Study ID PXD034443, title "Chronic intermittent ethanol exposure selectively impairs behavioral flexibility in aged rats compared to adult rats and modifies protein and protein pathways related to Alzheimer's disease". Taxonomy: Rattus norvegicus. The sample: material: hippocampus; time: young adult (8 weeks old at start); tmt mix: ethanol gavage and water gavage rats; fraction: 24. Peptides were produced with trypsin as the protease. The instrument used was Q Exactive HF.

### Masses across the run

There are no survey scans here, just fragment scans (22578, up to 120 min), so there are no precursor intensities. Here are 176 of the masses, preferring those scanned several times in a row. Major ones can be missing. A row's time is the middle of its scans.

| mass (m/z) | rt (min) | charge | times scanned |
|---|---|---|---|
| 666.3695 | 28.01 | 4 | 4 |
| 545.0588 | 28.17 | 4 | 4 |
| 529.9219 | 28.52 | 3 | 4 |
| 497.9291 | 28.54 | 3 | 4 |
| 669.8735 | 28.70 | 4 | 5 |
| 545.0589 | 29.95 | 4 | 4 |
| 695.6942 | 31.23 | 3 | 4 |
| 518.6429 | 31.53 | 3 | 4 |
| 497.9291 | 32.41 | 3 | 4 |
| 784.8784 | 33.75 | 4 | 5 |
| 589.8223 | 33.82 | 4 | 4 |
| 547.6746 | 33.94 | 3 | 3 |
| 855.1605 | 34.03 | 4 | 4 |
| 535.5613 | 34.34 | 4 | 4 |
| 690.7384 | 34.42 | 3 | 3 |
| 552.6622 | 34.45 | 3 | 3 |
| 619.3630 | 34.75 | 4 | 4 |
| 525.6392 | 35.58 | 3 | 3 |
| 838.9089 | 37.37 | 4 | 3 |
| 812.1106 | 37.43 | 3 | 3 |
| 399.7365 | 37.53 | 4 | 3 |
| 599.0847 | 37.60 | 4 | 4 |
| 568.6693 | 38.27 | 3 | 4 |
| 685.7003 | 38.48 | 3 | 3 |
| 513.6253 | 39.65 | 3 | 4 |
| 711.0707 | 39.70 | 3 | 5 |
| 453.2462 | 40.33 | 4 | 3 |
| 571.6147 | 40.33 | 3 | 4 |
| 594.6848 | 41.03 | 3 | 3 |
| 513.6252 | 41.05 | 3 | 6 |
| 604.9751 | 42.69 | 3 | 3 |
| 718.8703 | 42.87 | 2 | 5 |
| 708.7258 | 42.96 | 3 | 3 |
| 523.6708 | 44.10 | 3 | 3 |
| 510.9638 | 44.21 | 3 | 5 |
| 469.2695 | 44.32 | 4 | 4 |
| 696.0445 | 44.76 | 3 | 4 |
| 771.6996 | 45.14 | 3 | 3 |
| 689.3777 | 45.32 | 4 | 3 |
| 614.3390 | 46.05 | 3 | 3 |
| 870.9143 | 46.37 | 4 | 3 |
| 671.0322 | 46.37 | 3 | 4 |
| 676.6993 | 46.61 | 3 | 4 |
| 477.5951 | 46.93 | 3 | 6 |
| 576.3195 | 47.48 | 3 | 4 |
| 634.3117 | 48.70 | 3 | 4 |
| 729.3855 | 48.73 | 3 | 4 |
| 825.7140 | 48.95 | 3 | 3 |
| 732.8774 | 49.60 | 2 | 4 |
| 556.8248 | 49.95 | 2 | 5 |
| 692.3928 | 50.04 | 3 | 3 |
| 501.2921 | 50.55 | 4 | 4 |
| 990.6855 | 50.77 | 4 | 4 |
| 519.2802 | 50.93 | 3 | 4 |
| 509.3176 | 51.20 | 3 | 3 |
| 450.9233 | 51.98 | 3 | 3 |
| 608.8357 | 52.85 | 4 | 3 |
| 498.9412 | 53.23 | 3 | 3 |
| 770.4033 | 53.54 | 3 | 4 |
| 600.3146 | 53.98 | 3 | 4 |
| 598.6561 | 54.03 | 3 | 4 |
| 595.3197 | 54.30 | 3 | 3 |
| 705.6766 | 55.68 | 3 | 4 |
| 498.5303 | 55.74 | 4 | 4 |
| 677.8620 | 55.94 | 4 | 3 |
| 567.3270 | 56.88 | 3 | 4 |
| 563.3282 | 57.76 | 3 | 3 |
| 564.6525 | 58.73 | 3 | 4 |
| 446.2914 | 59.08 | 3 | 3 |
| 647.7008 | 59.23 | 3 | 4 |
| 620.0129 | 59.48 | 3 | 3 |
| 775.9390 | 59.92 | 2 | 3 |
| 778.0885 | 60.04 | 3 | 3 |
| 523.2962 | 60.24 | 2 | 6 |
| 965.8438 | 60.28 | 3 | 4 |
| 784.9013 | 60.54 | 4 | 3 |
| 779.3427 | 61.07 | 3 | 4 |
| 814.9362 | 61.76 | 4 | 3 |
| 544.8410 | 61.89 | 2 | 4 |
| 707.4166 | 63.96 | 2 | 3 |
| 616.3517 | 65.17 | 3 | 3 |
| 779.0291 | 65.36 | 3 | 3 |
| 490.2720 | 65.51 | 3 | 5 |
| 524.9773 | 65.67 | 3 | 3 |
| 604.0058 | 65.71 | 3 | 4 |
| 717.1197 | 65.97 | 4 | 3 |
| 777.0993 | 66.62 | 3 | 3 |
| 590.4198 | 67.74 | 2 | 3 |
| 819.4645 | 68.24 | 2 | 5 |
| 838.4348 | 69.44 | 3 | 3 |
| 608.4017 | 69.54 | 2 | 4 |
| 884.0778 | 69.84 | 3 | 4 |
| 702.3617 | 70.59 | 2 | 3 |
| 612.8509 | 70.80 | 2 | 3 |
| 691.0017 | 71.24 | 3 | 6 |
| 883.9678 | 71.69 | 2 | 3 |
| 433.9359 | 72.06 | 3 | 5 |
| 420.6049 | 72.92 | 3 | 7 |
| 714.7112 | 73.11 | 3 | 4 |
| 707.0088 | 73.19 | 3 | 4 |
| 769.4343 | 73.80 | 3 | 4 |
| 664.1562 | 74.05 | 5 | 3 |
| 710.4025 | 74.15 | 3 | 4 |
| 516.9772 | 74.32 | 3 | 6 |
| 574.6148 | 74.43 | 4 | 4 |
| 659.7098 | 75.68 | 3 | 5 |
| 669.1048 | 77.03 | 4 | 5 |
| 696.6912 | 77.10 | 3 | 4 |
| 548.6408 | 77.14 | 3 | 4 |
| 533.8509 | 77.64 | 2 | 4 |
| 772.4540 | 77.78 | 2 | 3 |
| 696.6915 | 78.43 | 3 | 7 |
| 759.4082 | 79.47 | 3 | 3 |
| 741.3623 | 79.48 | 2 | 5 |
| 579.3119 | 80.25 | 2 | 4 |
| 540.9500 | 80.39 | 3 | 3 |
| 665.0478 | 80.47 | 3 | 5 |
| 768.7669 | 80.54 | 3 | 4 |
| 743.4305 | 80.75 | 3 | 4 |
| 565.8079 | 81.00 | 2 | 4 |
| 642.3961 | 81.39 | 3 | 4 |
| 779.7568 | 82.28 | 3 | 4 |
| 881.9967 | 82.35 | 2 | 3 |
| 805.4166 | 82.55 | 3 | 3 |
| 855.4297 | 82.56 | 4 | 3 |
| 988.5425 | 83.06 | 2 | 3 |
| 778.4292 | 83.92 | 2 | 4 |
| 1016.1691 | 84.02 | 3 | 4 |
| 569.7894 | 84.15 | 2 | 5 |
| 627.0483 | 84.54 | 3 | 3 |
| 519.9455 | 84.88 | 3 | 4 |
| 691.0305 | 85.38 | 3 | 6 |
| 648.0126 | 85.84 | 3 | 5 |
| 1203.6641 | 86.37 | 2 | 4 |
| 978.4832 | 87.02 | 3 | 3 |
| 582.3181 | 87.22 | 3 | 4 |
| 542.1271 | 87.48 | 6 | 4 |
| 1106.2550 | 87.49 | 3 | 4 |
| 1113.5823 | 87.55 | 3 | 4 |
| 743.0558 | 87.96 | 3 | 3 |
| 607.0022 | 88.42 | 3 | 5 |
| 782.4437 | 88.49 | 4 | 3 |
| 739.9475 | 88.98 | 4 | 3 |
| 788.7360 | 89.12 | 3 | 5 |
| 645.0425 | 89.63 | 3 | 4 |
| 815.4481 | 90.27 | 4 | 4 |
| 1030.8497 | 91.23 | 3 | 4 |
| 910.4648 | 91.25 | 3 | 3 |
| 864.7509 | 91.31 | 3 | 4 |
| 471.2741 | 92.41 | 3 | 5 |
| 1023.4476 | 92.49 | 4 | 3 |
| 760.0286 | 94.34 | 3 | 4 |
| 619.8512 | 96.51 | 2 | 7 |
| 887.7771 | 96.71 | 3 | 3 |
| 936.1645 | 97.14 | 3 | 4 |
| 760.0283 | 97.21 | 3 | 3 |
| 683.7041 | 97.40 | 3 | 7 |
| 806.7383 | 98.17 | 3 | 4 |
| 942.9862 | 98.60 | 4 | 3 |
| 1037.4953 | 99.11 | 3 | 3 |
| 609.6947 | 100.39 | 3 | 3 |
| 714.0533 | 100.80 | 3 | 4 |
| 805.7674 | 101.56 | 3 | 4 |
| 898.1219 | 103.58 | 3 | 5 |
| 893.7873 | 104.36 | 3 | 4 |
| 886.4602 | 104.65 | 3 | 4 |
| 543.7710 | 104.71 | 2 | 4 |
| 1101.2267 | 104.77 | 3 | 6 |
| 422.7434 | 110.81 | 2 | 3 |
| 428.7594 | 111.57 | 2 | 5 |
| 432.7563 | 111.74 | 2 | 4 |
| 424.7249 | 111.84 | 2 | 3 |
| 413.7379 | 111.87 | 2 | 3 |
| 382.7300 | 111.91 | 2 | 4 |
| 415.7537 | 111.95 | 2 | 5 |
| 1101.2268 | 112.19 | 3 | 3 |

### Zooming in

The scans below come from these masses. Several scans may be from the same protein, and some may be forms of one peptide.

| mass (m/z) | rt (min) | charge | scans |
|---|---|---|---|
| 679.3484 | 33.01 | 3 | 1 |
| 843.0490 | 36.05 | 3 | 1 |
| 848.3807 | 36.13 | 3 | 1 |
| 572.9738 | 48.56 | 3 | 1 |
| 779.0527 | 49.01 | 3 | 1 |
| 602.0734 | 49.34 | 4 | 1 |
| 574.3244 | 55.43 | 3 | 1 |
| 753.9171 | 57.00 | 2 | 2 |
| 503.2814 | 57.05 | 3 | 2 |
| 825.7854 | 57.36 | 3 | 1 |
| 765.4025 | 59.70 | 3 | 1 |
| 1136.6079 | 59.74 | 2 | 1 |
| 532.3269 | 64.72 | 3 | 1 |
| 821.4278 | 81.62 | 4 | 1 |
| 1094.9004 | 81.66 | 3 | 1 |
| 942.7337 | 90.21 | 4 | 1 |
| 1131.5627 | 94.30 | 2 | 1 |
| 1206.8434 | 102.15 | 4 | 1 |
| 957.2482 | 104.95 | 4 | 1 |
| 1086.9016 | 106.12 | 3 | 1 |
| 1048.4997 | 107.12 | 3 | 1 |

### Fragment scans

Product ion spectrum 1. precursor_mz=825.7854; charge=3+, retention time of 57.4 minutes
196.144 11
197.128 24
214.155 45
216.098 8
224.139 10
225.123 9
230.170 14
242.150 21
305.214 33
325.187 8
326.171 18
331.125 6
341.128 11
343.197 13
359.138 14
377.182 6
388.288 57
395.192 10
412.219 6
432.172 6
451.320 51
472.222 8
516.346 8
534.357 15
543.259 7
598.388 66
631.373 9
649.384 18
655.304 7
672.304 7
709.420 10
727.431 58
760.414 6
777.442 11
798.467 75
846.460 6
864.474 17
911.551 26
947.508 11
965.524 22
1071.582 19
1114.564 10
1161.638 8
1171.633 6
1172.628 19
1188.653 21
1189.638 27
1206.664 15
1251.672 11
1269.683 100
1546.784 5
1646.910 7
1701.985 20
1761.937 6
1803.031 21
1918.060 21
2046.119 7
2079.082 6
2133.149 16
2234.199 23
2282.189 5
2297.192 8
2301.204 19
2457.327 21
Proposed peptide: QLTSQDTK[TMTpro]PTC[Carbamidomethyl]LAEFK[TMTpro]
Confidence: 0.99
Could also be: none in contention
From: Protein-tyrosine kinase 2-beta (Ptk2b, P70600)
Peak labels: y1 (451.32), y2 (598.39), y3 (727.43), y4 (798.47), y5 (911.55), y6 (1071.58), y7 (1172.63), y8 (1269.68), y9 (1701.99), y10 (1803.03), y11 (1918.06), y12 (2046.12), y13 (2133.15), y14 (2234.20), b2 (242.15), b3 (343.20), b8 (1206.66), y3-H2O (709.42), y8-H2O (1251.67), b2-H2O (224.14), b2-NH3 (225.12), b3-H2O (325.19), b3-NH3 (326.17), b4-H2O (412.22), b6-H2O (655.30), b8-H2O (1188.65), b8-NH3 (1189.64), b11-H2O (1546.78), a2 (214.16), internal SQ (216.10), internal SQD (331.13), internal PTC[Carbamidomethyl]-H2O (341.13), internal PTC[Carbamidomethyl] (359.14), internal TSQD (432.17), internal PTC[Carbamidomethyl]L (472.22), internal TK[TMTpro]-H2O (516.35), internal TK[TMTpro] (534.36), internal PTC[Carbamidomethyl]LA (543.26), internal DTK[TMTpro]-H2O (631.37), internal DTK[TMTpro] (649.38), internal PTC[Carbamidomethyl]LAE (672.30), internal QDTK[TMTpro] (777.44), intact tag (305.21)

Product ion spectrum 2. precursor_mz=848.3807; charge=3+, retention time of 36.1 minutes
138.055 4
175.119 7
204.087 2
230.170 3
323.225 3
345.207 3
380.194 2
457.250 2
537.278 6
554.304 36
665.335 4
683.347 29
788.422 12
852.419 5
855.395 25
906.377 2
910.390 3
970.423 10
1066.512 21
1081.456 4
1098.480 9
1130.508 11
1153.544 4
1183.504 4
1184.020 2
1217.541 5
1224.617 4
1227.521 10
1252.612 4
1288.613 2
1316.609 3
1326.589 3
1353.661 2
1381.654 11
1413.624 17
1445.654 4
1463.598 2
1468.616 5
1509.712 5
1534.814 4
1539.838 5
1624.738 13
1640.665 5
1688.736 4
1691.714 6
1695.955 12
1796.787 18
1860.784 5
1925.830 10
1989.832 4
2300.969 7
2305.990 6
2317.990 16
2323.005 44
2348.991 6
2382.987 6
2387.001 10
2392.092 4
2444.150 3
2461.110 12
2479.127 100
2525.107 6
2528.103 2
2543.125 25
Proposed peptide: [TMTpro]-M[Oxidation]REDYDSVEQDGDEPGPQR
Confidence: 0.99
Could also be: none in contention
From: RNA-binding protein 8A (Rbm8a, Q27W01)
Peak labels: y1 (175.12), y4 (457.25), y5 (554.30), y6 (683.35), y8 (855.40), y9 (970.42), y10 (1098.48), y11 (1227.52), y12 (1326.59), y13 (1413.62), y15 (1691.71), b4 (852.42), b6 (1130.51), b7 (1217.54), b8 (1316.61), b9 (1445.65), b11 (1688.74), b13 (1860.78), b14 (1989.83), y5-NH3 (537.28), y6-H2O (665.34), y10-NH3 (1081.46), b4-CH4SO (788.42), b6-CH4SO (1066.51), b7-CH4SO (1153.54), b8-CH4SO (1252.61), b9-CH4SO (1381.65), b10-CH4SO (1509.71), b11-CH4SO (1624.74), b13-CH4SO (1796.79), b14-CH4SO (1925.83), a8 (1288.61), p (2543.13), internal PGPQ (380.19)

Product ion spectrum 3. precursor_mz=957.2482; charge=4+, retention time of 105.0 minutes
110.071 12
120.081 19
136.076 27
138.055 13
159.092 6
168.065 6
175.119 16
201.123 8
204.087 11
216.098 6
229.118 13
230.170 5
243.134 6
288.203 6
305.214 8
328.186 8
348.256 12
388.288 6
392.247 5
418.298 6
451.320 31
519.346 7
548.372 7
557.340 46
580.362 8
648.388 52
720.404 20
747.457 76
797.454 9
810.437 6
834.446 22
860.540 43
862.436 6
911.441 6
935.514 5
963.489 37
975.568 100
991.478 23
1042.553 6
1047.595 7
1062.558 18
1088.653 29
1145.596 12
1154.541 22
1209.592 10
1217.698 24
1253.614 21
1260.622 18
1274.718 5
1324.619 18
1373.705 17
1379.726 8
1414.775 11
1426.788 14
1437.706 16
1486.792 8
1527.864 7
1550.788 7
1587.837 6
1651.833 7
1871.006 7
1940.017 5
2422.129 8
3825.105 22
Proposed peptide: [TMTpro]-TLEVLDLEGTGLTNQSAQTLLDM[Oxidation]VENYPTALR
Confidence: 0.98
Could also be: none in contention
From: Leucine-rich repeat-containing protein 73 (Lrrc73, Q587K4)
Peak labels: y1 (175.12), y2 (288.20), y5 (557.34), y6 (720.40), y7 (834.45), y8 (963.49), y9 (1062.56), y10 (1209.59), y11 (1324.62), y12 (1437.71), y13 (1550.79), y14 (1651.83), b2 (519.35), b3 (648.39), b4 (747.46), b5 (860.54), b6 (975.57), b7 (1088.65), b8 (1217.70), b9 (1274.72), y10-CH4SO (1145.60), y11-CH4SO (1260.62), y12-CH4SO (1373.71), y13-CH4SO (1486.79), y14-CH4SO (1587.84), b11-H2O (1414.78), b12-H2O (1527.86), b15-H2O (1871.01), internal EV-CO (201.12), internal TN (216.10), internal EV (229.12), internal LE (243.13), internal VLD (328.19), imm Y (136.08), intact tag (305.21)

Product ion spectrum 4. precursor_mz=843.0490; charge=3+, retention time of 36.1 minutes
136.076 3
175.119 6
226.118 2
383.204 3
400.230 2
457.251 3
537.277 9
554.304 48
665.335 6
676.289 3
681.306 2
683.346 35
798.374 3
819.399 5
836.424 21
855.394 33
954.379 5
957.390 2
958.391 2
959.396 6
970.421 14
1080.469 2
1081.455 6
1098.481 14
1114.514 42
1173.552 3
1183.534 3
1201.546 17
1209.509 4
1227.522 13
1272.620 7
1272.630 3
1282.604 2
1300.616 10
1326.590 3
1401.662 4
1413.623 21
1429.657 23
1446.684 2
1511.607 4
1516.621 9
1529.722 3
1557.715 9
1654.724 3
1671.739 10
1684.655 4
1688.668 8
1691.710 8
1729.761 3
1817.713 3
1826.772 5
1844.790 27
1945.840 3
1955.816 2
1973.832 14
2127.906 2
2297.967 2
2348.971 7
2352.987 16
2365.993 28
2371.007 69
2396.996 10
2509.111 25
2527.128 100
Compared with scan 2, the neutral mass is about 16.00 Da lighter. The peaks in common include scan 2's y6, y8, y9, y10, y11, y12, y13 and y15. Moved by the same mass: that scan's b4 to 836.42, b6 to 1114.51, b7 to 1201.55, b8 to 1300.62, b9 to 1429.66.
Proposed peptide: [TMTpro]-MREDYDSVEQDGDEPGPQR
Confidence: 0.99
Could also be: none in contention
From: RNA-binding protein 8A (Rbm8a, Q27W01)
Peak labels: y1 (175.12), y3 (400.23), y4 (457.25), y5 (554.30), y6 (683.35), y7 (798.37), y8 (855.39), y9 (970.42), y10 (1098.48), y11 (1227.52), y12 (1326.59), y13 (1413.62), y15 (1691.71), b4 (836.42), b6 (1114.51), b7 (1201.55), b8 (1300.62), b9 (1429.66), b10 (1557.72), b12 (1729.76), b13 (1844.79), b14 (1973.83), b16 (2127.91), y3-NH3 (383.20), y5-NH3 (537.28), y6-H2O (665.34), y10-H2O (1080.47), y10-NH3 (1081.46), y11-H2O (1209.51), y17-H2O 2+ (959.40), b4-NH3 (819.40), b7-H2O (1183.53), b8-H2O (1282.60), b11-H2O (1654.72), b13-H2O (1826.77), b14-H2O (1955.82), a7 (1173.55), a8 (1272.62), a9 (1401.66), a10 (1529.72), a14 (1945.84), p (2527.13), internal PQ (226.12), imm Y (136.08)

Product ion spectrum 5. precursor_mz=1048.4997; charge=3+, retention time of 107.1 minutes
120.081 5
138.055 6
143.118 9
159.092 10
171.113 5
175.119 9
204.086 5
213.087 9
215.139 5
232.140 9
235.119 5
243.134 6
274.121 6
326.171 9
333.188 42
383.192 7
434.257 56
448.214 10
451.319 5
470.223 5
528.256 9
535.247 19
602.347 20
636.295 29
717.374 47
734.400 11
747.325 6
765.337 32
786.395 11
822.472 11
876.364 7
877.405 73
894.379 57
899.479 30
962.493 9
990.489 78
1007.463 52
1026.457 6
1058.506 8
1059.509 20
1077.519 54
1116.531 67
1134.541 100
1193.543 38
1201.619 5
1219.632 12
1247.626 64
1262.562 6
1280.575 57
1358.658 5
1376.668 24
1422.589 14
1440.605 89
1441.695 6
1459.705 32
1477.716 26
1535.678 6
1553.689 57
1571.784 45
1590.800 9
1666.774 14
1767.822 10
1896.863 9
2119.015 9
Proposed peptide: [TMTpro]-EPADC[Carbamidomethyl]LSGIETLLC[Carbamidomethyl]SWLEETSDTGR
Confidence: 0.99
Could also be: none in contention
From: HECT domain E3 ubiquitin protein ligase 4 (Hectd4, A0A8I5ZZM0)
Peak labels: y1 (175.12), y2 (232.14), y3 (333.19), y4 (448.21), y5 (535.25), y6 (636.30), y7 (765.34), y8 (894.38), y9 (1007.46), y10 (1193.54), y11 (1280.58), y12 (1440.61), y13 (1553.69), y14 (1666.77), y15 (1767.82), y16 (1896.86), b1 (434.26), b3 (602.35), b4 (717.37), b5 (877.41), b6 (990.49), b7 (1077.52), b8 (1134.54), b9 (1247.63), b10 (1376.67), b11 (1477.72), b12 (1590.80), y7-H2O (747.33), y8-H2O (876.36), y11-H2O (1262.56), y12-H2O (1422.59), y13-H2O (1535.68), b7-H2O (1059.51), b8-H2O (1116.53), b10-H2O (1358.66), b11-H2O (1459.71), b16-H2O (2119.02), a6 (962.49), a9 (1219.63), internal GI-CO (143.12), internal GI (171.11), internal TL (215.14), internal IE (243.13), internal C[Carbamidomethyl]L (274.12), imm W (159.09)

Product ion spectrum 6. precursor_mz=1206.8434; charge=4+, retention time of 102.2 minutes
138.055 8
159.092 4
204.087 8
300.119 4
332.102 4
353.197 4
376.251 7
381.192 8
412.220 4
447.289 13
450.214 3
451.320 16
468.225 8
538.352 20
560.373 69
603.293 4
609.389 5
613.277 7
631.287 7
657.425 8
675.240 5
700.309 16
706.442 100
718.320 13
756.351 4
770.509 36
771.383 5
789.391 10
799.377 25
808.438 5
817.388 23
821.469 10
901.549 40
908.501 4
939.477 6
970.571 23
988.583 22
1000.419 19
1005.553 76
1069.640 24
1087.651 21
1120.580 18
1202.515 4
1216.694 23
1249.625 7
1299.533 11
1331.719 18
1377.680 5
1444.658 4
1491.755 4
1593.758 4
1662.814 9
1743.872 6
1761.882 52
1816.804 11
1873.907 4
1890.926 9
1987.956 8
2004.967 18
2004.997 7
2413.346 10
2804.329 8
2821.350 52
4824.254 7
Proposed peptide: [TMTpro]-AALPLMSVEDC[Carbamidomethyl]GNVELPPWSYSVPSLNSEQEDPSDPASK[TMTpro]
Confidence: 0.99
Could also be: none in contention
From: HECT domain E3 ubiquitin protein ligase 4 (Hectd4, A0A8I5ZZM0)
Peak labels: y1 (451.32), y2 (538.35), y3 (609.39), y4 (706.44), y5 (821.47), y6 (908.50), y7 (1005.55), y8 (1120.58), y9 (1249.63), y10 (1377.68), y12 (1593.76), y16 (2004.97), y23 (2821.35), b1 (376.25), b2 (447.29), b3 (560.37), b4 (657.43), b5 (770.51), b6 (901.55), b7 (988.58), b8 (1087.65), b9 (1216.69), b10 (1331.72), b11 (1491.76), b13 (1662.81), b14 (1761.88), b15 (1890.93), y16-NH3 (1987.96), y23-NH3 (2804.33), b7-H2O (970.57), b8-H2O (1069.64), b14-H2O (1743.87), b15-NH3 (1873.91), internal DPS (300.12), internal C[Carbamidomethyl]GN (332.10), internal PPW (381.19), internal PSLN (412.22), internal PPWS (468.23), internal PPWSY (631.29), internal PPWSYS (718.32), imm W (159.09)

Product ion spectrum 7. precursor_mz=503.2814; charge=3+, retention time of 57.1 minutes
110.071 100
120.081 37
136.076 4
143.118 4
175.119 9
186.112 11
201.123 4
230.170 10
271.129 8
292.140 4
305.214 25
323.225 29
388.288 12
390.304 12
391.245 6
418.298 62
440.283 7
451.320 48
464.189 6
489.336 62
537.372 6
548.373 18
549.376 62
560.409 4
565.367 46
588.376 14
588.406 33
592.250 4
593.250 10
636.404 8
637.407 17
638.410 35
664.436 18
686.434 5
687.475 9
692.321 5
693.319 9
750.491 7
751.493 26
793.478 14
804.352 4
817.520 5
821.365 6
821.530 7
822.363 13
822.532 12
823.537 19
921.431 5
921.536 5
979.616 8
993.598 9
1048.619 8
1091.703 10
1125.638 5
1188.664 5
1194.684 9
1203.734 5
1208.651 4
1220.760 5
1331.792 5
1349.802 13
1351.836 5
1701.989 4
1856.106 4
Proposed peptide: [TMTpro]-LAVVEVQC[Carbamidomethyl]ER via the M+1 peak
Confidence: 0.99
Could also be: none in contention
From: HECT domain E3 ubiquitin protein ligase 4 (Hectd4, A0A8I5ZZM0)
Peak labels: y1 (175.12), y3 (464.19), y4 (592.25), b1 (418.30), b2 (489.34), b3 (588.41), b4 (687.48), a1 (390.30), a3 (560.41), intact tag (305.21), y4 M+1 (593.25)

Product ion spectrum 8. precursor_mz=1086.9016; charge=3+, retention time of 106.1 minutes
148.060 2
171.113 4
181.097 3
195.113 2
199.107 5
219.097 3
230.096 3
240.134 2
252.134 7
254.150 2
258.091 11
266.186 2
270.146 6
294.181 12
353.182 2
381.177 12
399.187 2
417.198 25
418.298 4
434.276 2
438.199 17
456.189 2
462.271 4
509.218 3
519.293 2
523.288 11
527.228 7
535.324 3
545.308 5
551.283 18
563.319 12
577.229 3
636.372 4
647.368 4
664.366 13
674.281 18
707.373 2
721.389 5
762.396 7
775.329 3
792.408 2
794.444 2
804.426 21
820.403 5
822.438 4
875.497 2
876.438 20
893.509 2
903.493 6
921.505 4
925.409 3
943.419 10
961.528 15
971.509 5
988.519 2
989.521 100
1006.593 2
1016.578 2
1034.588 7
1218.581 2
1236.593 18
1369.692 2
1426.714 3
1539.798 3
Proposed peptide: [TMTpro]-LNDN[Deamidated]GGLPPGEGLLGTVLPPVPATPC[Carbamidomethyl]PTAE
Confidence: 0.98
Could also be: none in contention
From: Neuronal-specific septin-3 (Septin3, Q9WU34)
Peak labels: y1 (148.06), y2 (219.10), y4 (417.20), y5 (577.23), y6 (674.28), y7 (775.33), y9 (943.42), y12 (1236.59), b1 (418.30), b3 (647.37), b4 (762.40), b6 (876.44), b7 (989.52), b11 (1369.69), b12 (1426.71), b13 (1539.80), y4-H2O (399.19), y9-H2O (925.41), y12-H2O (1218.58), b7-H2O (971.51), a7 (961.53), internal GL (171.11), internal TP-H2O (181.10), internal PP (195.11), internal TP (199.11), internal PC[Carbamidomethyl]-CO (230.10), internal PPG (252.13), internal PC[Carbamidomethyl] (258.09), internal PAT (270.15), internal PPV (294.18), internal PPGE (381.18), internal PPGEG (438.20), internal TPC[Carbamidomethyl]P (456.19), internal PPVPA (462.27), internal PATPC[Carbamidomethyl] (527.23), internal PPGEGL (551.28), internal PPVPAT (563.32)

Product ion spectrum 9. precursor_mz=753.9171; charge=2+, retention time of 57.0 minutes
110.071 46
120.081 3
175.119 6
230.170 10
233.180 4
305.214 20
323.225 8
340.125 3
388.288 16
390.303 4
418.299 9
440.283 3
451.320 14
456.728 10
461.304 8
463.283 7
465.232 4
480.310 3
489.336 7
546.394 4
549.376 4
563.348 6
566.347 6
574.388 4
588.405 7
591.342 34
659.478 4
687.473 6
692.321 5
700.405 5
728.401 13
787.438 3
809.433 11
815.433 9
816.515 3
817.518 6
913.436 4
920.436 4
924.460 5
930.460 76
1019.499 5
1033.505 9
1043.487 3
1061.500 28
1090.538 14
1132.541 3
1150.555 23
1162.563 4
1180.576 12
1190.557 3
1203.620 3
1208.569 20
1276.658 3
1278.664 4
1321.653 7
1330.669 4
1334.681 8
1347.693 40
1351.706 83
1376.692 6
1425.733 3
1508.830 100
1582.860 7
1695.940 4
Proposed peptide: [TMTpro]-LAVVEVQC[Carbamidomethyl]ER
Confidence: 0.90
Could also be: none in contention
From: HECT domain E3 ubiquitin protein ligase 4 (Hectd4, A0A8I5ZZM0)
Peak labels: y1 (175.12), b1 (418.30), b2 (489.34), b3 (588.41), b4 (687.47), b5 (816.52), a1 (390.30), a4 (659.48), intact tag (305.21)

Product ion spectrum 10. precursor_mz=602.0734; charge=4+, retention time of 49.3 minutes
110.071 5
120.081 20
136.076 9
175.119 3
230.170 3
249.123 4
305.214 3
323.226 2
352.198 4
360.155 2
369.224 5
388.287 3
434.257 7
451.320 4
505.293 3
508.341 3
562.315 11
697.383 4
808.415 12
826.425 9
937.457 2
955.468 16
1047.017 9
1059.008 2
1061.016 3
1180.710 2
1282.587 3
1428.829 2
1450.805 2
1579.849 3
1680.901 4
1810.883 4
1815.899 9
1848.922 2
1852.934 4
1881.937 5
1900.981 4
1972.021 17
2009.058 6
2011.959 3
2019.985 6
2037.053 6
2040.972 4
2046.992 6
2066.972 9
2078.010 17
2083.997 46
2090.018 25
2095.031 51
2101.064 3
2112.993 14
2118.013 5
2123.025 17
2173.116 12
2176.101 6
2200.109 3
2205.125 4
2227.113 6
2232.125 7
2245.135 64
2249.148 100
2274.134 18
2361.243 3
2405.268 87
Proposed peptide: [TMTpro]-EAGYTEFTGPPQK[TMTpro]PPR with a sodium ion in place of a proton (+21.982 Da); the site is not settled
Confidence: 0.90
Could also be: none in contention
From: Protein-tyrosine kinase 2-beta (Ptk2b, P70600)
Peak labels: y1 (175.12), y3 (369.22), y8 (1180.71), y10 (1428.83), y11 (1579.85), y12 (1680.90), y14 (1900.98), y15 (1972.02), b1 (434.26), b2 (505.29), b3 (562.32), b5 (826.43), b9 (1282.59), b13 (2037.05), y3-NH3 (352.20), b5-H2O (808.42), a13 (2009.06), p (2405.27), imm F (120.08), imm Y (136.08), intact tag (305.21)

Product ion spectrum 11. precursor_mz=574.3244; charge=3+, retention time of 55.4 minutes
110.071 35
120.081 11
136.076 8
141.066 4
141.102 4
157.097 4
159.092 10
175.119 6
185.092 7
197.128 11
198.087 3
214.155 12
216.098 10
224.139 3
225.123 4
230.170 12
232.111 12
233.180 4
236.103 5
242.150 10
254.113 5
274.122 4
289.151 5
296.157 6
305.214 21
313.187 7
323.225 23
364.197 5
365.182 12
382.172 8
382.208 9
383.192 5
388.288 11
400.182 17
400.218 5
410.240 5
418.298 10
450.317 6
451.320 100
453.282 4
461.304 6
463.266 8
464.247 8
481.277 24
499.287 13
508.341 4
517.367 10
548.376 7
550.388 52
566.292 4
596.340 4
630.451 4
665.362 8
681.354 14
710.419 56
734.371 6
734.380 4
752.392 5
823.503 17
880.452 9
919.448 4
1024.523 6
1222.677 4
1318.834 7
Proposed peptide: QLASVPSSQLC[Carbamidomethyl]VK[TMTpro]
Confidence: 0.99
Could also be: none in contention
From: HECT domain E3 ubiquitin protein ligase 4 (Hectd4, A0A8I5ZZM0)
Peak labels: y1 (451.32), y2 (550.39), y3 (710.42), y4 (823.50), y8 (1222.68), b2 (242.15), b3 (313.19), b4 (400.22), b5 (499.29), b6 (596.34), b2-H2O (224.14), b2-NH3 (225.12), b3-NH3 (296.16), b4-H2O (382.21), b4-NH3 (383.19), b5-H2O (481.28), b7-H2O (665.36), b8-H2O (752.39), b9-H2O (880.45), a2 (214.16), internal PS-CO (157.10), internal PS (185.09), internal VP (197.13), internal SQ-H2O (198.09), internal SQ (216.10), internal LC[Carbamidomethyl] (274.12), internal PSSQ (400.18), intact tag (305.21)

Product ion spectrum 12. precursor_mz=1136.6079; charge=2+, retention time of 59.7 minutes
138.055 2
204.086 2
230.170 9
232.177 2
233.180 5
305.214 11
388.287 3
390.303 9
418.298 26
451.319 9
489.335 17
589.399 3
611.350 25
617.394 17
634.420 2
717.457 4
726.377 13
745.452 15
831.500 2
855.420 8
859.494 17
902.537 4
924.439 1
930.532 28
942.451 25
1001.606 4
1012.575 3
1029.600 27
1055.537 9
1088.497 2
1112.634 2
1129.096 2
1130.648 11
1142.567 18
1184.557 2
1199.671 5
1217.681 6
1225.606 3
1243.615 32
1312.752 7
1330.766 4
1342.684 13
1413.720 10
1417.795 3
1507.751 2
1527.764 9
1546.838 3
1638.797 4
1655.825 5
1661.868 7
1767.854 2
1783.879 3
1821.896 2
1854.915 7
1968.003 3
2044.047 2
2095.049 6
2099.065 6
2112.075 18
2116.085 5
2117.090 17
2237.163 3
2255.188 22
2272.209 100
Proposed peptide: [TMTpro]-LAQQNAVTSLSEDC[Carbamidomethyl]K[TMTpro]
Confidence: 0.99
Could also be: none in contention
From: Protein-tyrosine kinase 2-beta (Ptk2b, P70600)
Peak labels: y1 (451.32), y2 (611.35), y3 (726.38), y4 (855.42), y5 (942.45), y6 (1055.54), y7 (1142.57), y8 (1243.62), y9 (1342.68), y10 (1413.72), y11 (1527.76), y12 (1655.83), y13 (1783.88), y14 (1854.92), b1 (418.30), b2 (489.34), b3 (617.39), b4 (745.45), b5 (859.49), b6 (930.53), b7 (1029.60), b8 (1130.65), b9 (1217.68), b10 (1330.77), b11 (1417.80), b12 (1546.84), b13 (1661.87), b14 (1821.90), y5-H2O (924.44), y8-H2O (1225.61), y12-NH3 (1638.80), b7-NH3 (1012.58), b8-H2O (1112.63), b9-H2O (1199.67), b10-H2O (1312.75), a1 (390.30), a3 (589.40), a4 (717.46), a5 (831.50), a6 (902.54), a7 (1001.61), p (2272.21), intact tag (305.21)

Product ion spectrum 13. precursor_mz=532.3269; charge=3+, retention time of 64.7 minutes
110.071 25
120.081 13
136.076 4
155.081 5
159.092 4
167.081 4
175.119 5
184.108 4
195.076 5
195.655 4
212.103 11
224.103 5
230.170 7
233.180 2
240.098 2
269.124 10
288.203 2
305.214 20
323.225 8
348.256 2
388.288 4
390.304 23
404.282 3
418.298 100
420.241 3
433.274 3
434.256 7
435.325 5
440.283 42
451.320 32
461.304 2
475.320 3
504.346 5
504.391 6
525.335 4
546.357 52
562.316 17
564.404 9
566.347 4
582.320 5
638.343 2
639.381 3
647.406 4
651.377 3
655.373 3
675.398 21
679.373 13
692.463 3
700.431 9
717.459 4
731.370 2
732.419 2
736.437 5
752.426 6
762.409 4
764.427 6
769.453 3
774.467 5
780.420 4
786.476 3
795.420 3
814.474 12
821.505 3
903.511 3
Proposed peptide: [TMTpro]-EQLVEQLK[TMTpro]
Confidence: 0.98
Could also be: none in contention
From: RUN domain containing 1 (Rundc1, F1LVT5)
Peak labels: y1 (451.32), y2 (564.40), y3 (692.46), y4 (821.51), b1 (434.26), b2 (562.32), b3 (675.40), b4 (774.47), b5 (903.51), a3 (647.41), intact tag (305.21)

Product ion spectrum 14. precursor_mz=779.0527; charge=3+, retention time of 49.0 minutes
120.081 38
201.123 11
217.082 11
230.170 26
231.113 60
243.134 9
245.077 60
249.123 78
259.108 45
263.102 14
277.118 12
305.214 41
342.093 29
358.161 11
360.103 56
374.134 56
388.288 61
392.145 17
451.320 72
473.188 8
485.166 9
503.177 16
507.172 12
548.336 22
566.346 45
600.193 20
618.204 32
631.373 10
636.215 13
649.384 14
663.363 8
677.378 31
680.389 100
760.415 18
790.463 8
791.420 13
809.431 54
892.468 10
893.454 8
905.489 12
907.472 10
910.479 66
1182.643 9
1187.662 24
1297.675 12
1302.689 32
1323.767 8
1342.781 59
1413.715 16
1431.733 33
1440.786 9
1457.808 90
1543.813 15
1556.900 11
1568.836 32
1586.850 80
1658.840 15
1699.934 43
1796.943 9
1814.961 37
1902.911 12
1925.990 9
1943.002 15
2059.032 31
Proposed peptide: EFDEDLEDK[TMTpro]TENDK[TMTpro]
Confidence: 0.99
Could also be: none in contention
From: Neuronal-specific septin-3 (Septin3, Q9WU34)
Peak labels: y1 (451.32), y2 (566.35), y3 (680.39), y4 (809.43), y5 (910.48), y6 (1342.78), y7 (1457.81), y8 (1586.85), y9 (1699.93), y10 (1814.96), y12 (2059.03), b2 (277.12), b3 (392.15), b5 (636.22), y2-H2O (548.34), y3-NH3 (663.36), y4-H2O (791.42), y5-H2O (892.47), y5-NH3 (893.45), y7-NH3 (1440.79), y8-H2O (1568.84), y10-H2O (1796.94), y11-H2O (1925.99), b2-H2O (259.11), b3-H2O (374.13), b4-H2O (503.18), b5-H2O (618.20), a2 (249.12), internal DE-CO (217.08), internal LE (243.13), internal DE (245.08), internal FD (263.10), internal DED-H2O (342.09), internal EDL (358.16), internal DED (360.10), internal DEDL (473.19), internal FDED (507.17), internal DK[TMTpro]T-H2O (631.37), internal DK[TMTpro]T (649.38), internal EDK[TMTpro] (677.38), internal LEDK[TMTpro] (790.46), imm F (120.08), intact tag (305.21)

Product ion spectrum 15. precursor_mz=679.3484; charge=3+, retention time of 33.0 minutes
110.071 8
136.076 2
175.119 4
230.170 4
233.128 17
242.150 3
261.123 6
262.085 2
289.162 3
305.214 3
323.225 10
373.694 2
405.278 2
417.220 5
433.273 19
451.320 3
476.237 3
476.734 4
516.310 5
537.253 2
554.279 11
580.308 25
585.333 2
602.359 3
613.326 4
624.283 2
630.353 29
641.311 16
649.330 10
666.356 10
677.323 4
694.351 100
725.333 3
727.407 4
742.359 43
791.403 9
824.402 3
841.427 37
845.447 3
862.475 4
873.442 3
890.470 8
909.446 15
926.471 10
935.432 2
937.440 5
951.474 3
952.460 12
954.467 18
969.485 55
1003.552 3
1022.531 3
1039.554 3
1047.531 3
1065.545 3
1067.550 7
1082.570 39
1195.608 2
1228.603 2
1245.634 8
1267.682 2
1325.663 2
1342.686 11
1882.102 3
Proposed peptide: [TMTpro]-QM[Oxidation]NPYIQVTSHQNR
Confidence: 0.99
Could also be: none in contention
From: Ubiquitin-like modifier-activating enzyme 1 (Uba1, Q5U300)
Peak labels: y1 (175.12), y2 (289.16), y3 (417.22), y4 (554.28), y5 (641.31), y6 (742.36), y7 (841.43), y8 (969.49), y9 (1082.57), y10 (1245.63), y11 (1342.69), b1 (433.27), b2 (580.31), b3 (694.35), b4 (791.40), b5 (954.47), b6 (1067.55), b7 (1195.61), y4-NH3 (537.25), y5-NH3 (624.28), y6-NH3 (725.33), y7-NH3 (824.40), y8-H2O (951.47), y8-NH3 (952.46), y8-H2O 2+ (476.24), y8-NH3 2+ (476.73), y9-NH3 (1065.55), y10-NH3 (1228.60), y11-NH3 (1325.66), b2-CH4SO (516.31), b3-CH4SO (630.35), b3-NH3 (677.32), b4-CH4SO (727.41), b5-CH4SO (890.47), b5-NH3 (937.44), b6-CH4SO (1003.55), a1 (405.28), a3 (666.36), a5 (926.47), a6 (1039.55), internal PY-CO (233.13), internal IQ (242.15), internal PY (261.12), internal M[Oxidation]N (262.09), imm H (110.07), imm Y (136.08), intact tag (305.21)

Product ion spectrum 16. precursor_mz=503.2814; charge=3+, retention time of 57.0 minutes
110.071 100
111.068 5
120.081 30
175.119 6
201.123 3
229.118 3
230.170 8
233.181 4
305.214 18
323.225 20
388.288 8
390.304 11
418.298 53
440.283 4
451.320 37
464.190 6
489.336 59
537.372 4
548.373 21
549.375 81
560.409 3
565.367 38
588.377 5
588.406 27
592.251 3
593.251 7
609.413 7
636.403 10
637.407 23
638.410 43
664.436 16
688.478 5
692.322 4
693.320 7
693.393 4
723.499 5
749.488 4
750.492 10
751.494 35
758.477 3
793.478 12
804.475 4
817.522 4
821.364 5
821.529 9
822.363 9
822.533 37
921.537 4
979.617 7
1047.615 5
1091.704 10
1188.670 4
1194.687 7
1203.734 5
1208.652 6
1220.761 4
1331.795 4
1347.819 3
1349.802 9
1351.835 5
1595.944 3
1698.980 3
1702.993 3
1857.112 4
Proposed peptide: [TMTpro]-LAVVEVQC[Carbamidomethyl]ER via the M+1 peak
Confidence: 0.98
Could also be: none in contention
From: HECT domain E3 ubiquitin protein ligase 4 (Hectd4, A0A8I5ZZM0)
Peak labels: y1 (175.12), y3 (464.19), y4 (592.25), b1 (418.30), b2 (489.34), b3 (588.41), a1 (390.30), a3 (560.41), intact tag (305.21), y4 M+1 (593.25)

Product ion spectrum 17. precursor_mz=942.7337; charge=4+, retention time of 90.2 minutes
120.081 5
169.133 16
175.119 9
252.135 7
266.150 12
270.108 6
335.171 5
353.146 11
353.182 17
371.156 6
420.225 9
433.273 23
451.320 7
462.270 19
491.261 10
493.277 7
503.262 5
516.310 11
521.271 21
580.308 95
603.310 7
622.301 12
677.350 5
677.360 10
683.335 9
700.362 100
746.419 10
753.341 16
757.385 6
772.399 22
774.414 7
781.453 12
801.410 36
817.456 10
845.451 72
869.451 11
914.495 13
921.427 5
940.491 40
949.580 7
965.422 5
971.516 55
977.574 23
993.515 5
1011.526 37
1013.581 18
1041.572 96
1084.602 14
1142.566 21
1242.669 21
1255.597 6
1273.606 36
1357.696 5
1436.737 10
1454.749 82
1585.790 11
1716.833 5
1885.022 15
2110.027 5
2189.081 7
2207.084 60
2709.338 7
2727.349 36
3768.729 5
Proposed peptide: [TMTpro]-GAM[Oxidation]PPAPVPPGTPAPPGPAAMMPDGTLGLTPPTTER
Confidence: 0.99
Could also be: none in contention
From: Non-POU domain-containing octamer-binding protein (Nono, Q5FVM4)
Peak labels: y1 (175.12), y5 (603.31), y6 (700.36), y7 (801.41), y8 (914.50), y9 (971.52), y10 (1084.60), y12 (1242.67), y13 (1357.70), y14 (1454.75), y15 (1585.79), y16 (1716.83), y21 (2110.03), y22 (2207.08), y28 (2727.35), b2 (433.27), b3 (580.31), b4 (677.36), b5 (774.41), b6 (845.45), b8 (1041.57), y6-NH3 (683.34), y14-H2O (1436.74), y22-H2O (2189.08), y28-H2O (2709.34), b3-CH4SO (516.31), b6-CH4SO (781.45), b8-CH4SO (977.57), a5 (746.42), a6 (817.46), a8 (1013.58), internal PPG (252.14), internal PPA (266.15), internal PDG (270.11), internal PPGT (353.18), internal PDGT (371.16), internal PAPPG (420.23), internal PPAPV (462.27), internal PPGPAA (491.26), internal PPGTPA (521.27)

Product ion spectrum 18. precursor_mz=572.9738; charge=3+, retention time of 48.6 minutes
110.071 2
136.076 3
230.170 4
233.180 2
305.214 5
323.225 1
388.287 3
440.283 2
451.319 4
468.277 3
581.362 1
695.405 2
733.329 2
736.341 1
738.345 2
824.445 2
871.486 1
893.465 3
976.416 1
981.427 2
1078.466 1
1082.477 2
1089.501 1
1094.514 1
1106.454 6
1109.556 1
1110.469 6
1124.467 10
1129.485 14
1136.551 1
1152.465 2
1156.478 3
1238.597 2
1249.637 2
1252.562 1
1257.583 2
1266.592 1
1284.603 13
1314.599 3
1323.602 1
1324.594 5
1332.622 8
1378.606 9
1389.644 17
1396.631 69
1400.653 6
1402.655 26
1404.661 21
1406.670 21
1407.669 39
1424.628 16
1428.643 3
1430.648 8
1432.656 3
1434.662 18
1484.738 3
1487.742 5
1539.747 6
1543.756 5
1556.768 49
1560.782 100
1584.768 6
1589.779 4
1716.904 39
Proposed peptide: [TMTpro]-YINEQYEK[TMTpro], carrying a sodium ion in place of a proton (+21.982 Da) at an undetermined site
Confidence: 0.40
Could also be: none in contention
From: Neuronal-specific septin-3 (Septin3, Q9WU34), if the peptide is right
Peak labels: y1 (451.32), y4 (871.49), y6 (1136.55), y7 (1249.64), b1 (468.28), b2 (581.36), b3 (695.41), b7 (1266.59), a1 (440.28), a7 (1238.60), p (1716.90), imm Y (136.08), intact tag (305.21)

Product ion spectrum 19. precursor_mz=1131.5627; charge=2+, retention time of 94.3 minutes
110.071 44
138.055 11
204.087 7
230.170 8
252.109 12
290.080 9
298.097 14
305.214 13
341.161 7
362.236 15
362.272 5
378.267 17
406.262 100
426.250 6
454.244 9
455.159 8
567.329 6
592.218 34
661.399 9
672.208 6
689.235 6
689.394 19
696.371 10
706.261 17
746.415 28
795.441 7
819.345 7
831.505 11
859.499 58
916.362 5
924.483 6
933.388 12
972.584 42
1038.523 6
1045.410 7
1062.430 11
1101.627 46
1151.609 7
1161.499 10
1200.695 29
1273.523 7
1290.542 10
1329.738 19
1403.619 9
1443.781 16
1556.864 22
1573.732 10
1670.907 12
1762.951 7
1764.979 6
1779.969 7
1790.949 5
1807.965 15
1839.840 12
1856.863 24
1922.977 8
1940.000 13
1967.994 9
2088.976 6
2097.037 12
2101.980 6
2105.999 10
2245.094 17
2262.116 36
Proposed peptide: [TMTpro]-TPWGIIEVENLNHC[Carbamidomethyl]EF
Confidence: 0.99
Could also be: none in contention
From: Neuronal-specific septin-3 (Septin3, Q9WU34)
Peak labels: y3 (455.16), y4 (592.22), y5 (706.26), y6 (819.35), y7 (933.39), y8 (1062.43), y9 (1161.50), y10 (1290.54), y11 (1403.62), y13 (1573.73), y15 (1856.86), b1 (406.26), b3 (689.39), b4 (746.42), b5 (859.50), b6 (972.58), b7 (1101.63), b8 (1200.70), b9 (1329.74), b10 (1443.78), b11 (1556.86), b12 (1670.91), b13 (1807.97), b14 (1967.99), b15 (2097.04), y5-NH3 (689.24), y7-NH3 (916.36), y8-NH3 (1045.41), y10-NH3 (1273.52), y15-NH3 (1839.84), b13-NH3 (1790.95), a1 (378.27), a3 (661.40), a5 (831.51), a13 (1779.97), a14 (1940.00), p (2262.12), internal NH (252.11), internal C[Carbamidomethyl]E (290.08), internal HC[Carbamidomethyl] (298.10), internal PWG (341.16), internal PWGI (454.24), internal PWGII (567.33), internal PWGIIE (696.37), imm H (110.07), intact tag (305.21)

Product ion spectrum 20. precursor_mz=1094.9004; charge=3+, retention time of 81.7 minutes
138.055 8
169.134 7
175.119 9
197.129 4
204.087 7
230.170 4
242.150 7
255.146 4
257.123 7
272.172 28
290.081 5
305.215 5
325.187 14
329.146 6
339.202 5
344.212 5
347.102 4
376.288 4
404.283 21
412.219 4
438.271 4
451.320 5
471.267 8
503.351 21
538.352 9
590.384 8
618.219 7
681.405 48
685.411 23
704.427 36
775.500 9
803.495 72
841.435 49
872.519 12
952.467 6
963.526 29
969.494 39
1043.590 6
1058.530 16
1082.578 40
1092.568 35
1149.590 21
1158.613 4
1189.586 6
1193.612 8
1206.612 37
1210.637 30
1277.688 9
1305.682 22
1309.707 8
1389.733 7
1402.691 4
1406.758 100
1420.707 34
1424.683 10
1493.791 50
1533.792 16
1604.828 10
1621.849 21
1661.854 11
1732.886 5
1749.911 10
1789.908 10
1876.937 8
Proposed peptide: [TMTpro]-VVSNVC[Carbamidomethyl]EGGVDLQQSPVQLQC[Carbamidomethyl]PLQAPR
Confidence: 0.99
Could also be: none in contention
From: Sortilin-related VPS10 domain containing receptor 2 (Sorcs2, D3ZW09)
Peak labels: y1 (175.12), y2 (272.17), y4 (471.27), y6 (681.41), y7 (841.44), y8 (969.49), y9 (1082.58), y10 (1210.64), y11 (1309.71), y12 (1406.76), y13 (1493.79), y14 (1621.85), y15 (1749.91), b1 (404.28), b2 (503.35), b3 (590.38), b4 (704.43), b5 (803.50), b6 (963.53), b7 (1092.57), b8 (1149.59), b9 (1206.61), b10 (1305.68), b11 (1420.71), b12 (1533.79), b13 (1661.85), b14 (1789.91), b15 (1876.94), y2-NH3 (255.15), y8-NH3 (952.47), y10-NH3 (1193.61), y12-NH3 (1389.73), y14-NH3 (1604.83), y15-NH3 (1732.89), b9-NH3 (1189.59), b11-H2O (1402.69), a1 (376.29), a5 (775.50), a10 (1277.69), internal PV-CO (169.13), internal PV (197.13), internal LQ (242.15), internal QQ (257.12), internal C[Carbamidomethyl]E (290.08), internal PVQ (325.19), internal GGVD (329.15), internal PLQ (339.20), internal C[Carbamidomethyl]EG (347.10), internal QSPV (412.22), internal PVQL (438.27), intact tag (305.22)

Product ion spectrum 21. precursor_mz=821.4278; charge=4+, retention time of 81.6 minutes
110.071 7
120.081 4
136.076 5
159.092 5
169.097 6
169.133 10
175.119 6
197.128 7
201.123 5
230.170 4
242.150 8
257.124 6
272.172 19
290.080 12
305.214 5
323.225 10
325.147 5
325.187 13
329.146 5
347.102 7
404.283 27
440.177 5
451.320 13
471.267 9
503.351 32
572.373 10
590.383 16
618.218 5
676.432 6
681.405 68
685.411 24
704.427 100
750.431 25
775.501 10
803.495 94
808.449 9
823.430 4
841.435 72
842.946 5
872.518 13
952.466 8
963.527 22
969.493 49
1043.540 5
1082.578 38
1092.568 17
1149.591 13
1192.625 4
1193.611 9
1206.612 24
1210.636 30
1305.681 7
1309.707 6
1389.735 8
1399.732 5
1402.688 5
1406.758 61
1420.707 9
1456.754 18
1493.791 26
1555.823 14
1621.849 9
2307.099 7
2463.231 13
The same neutral mass as scan 20, at another charge and at about the same time. Recurring here: scan 20's y7, y8, y9, y10, y11, y12, y13 and y14.
Proposed peptide: [TMTpro]-VVSNVC[Carbamidomethyl]EGGVDLQQSPVQLQC[Carbamidomethyl]PLQAPR
Confidence: 0.99
Could also be: none in contention
From: Sortilin-related VPS10 domain containing receptor 2 (Sorcs2, D3ZW09)
Peak labels: y1 (175.12), y2 (272.17), y4 (471.27), y6 (681.41), y7 (841.44), y8 (969.49), y9 (1082.58), y10 (1210.64), y11 (1309.71), y12 (1406.76), y13 (1493.79), y14 (1621.85), b1 (404.28), b2 (503.35), b3 (590.38), b4 (704.43), b5 (803.50), b6 (963.53), b7 (1092.57), b8 (1149.59), b9 (1206.61), b10 (1305.68), b11 (1420.71), y8-NH3 (952.47), y10-NH3 (1193.61), y12-NH3 (1389.74), b3-H2O (572.37), b11-H2O (1402.69), a4 (676.43), a5 (775.50), internal AP (169.10), internal PV-CO (169.13), internal PV (197.13), internal LQ (242.15), internal QQ (257.12), internal C[Carbamidomethyl]E (290.08), internal PVQ (325.19), internal GGVD (329.15), internal C[Carbamidomethyl]EG (347.10), intact tag (305.21)

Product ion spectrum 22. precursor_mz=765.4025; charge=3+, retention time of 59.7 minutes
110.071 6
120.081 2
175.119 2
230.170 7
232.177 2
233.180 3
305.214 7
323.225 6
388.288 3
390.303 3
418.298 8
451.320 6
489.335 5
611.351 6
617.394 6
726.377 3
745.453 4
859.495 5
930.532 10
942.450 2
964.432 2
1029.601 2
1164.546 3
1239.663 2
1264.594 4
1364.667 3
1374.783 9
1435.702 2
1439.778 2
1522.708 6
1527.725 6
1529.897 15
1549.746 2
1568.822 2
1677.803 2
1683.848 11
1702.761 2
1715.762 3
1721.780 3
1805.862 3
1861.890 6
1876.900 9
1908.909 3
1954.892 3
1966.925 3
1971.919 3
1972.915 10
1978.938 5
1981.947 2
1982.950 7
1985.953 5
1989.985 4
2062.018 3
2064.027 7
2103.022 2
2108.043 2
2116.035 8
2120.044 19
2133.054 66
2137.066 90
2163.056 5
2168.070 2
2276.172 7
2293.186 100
Proposed peptide: not identified

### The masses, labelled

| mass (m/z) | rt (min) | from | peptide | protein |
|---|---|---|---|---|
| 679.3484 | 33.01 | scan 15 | [TMTpro]-QM[Oxidation]NPYIQVTSHQNR | Uba1 |
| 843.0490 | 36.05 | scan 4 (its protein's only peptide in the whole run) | [TMTpro]-MREDYDSVEQDGDEPGPQR | Rbm8a (rests on one peptide) |
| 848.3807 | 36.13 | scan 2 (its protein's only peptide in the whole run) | [TMTpro]-M[Oxidation]REDYDSVEQDGDEPGPQR | Rbm8a (rests on one peptide) |
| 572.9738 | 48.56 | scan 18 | [TMTpro]-YINEQYEK[TMTpro], carrying a sodium ion in place of a proton (+21.982 Da) at an undetermined site (only a guess) | Septin3, if the peptide is right |
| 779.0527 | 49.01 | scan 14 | EFDEDLEDK[TMTpro]TENDK[TMTpro] | Septin3 |
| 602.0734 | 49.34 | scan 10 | [TMTpro]-EAGYTEFTGPPQK[TMTpro]PPR, carrying a sodium ion in place of a proton (+21.982 Da) at an undetermined site | Ptk2b |
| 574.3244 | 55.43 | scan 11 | QLASVPSSQLC[Carbamidomethyl]VK[TMTpro] | Hectd4 |
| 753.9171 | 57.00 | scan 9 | [TMTpro]-LAVVEVQC[Carbamidomethyl]ER | Hectd4 |
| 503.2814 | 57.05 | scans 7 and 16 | [TMTpro]-LAVVEVQC[Carbamidomethyl]ER via the M+1 peak | Hectd4 |
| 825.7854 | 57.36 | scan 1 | QLTSQDTK[TMTpro]PTC[Carbamidomethyl]LAEFK[TMTpro] | Ptk2b |
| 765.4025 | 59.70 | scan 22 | no label | - |
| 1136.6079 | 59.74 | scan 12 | [TMTpro]-LAQQNAVTSLSEDC[Carbamidomethyl]K[TMTpro] | Ptk2b |
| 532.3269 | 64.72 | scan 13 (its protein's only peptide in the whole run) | [TMTpro]-EQLVEQLK[TMTpro] | Rundc1 (rests on one peptide) |
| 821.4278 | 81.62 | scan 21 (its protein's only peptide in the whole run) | [TMTpro]-VVSNVC[Carbamidomethyl]EGGVDLQQSPVQLQC[Carbamidomethyl]PLQAPR | Sorcs2 (rests on one peptide) |
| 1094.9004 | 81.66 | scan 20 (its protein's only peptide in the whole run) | [TMTpro]-VVSNVC[Carbamidomethyl]EGGVDLQQSPVQLQC[Carbamidomethyl]PLQAPR | Sorcs2 (rests on one peptide) |
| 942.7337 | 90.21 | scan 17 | [TMTpro]-GAM[Oxidation]PPAPVPPGTPAPPGPAAMMPDGTLGLTPPTTER | Nono |
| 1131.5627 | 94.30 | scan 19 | [TMTpro]-TPWGIIEVENLNHC[Carbamidomethyl]EF | Septin3 |
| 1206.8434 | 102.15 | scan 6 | [TMTpro]-AALPLMSVEDC[Carbamidomethyl]GNVELPPWSYSVPSLNSEQEDPSDPASK[TMTpro] | Hectd4 |
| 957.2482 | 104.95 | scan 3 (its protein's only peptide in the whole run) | [TMTpro]-TLEVLDLEGTGLTNQSAQTLLDM[Oxidation]VENYPTALR | Lrrc73 (rests on one peptide) |
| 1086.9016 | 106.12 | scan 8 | [TMTpro]-LNDN[Deamidated]GGLPPGEGLLGTVLPPVPATPC[Carbamidomethyl]PTAE | Septin3 |
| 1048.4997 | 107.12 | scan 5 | [TMTpro]-EPADC[Carbamidomethyl]LSGIETLLC[Carbamidomethyl]SWLEETSDTGR | Hectd4 |

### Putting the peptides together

- Scans 1, 10 and 12: 3 peptides of Protein-tyrosine kinase 2-beta (Ptk2b, P70600). These scans cover residues 288-303, 846-861 and 959-973 of its 1009 residues.
- Scans 5, 6, 7, 9, 11 and 16: 4 peptides of HECT domain E3 ubiquitin protein ligase 4 (Hectd4, A0A8I5ZZM0). These scans cover residues 271-295, 1944-1982, 2416-2425 and 4123-4135 of its 4506 residues.
- Scans 8, 14 and 19: 3 peptides of Neuronal-specific septin-3 (Septin3, Q9WU34). These scans cover residues 240-253, 282-297 and 329-358 of its 358 residues. Scan 18 may belong here too.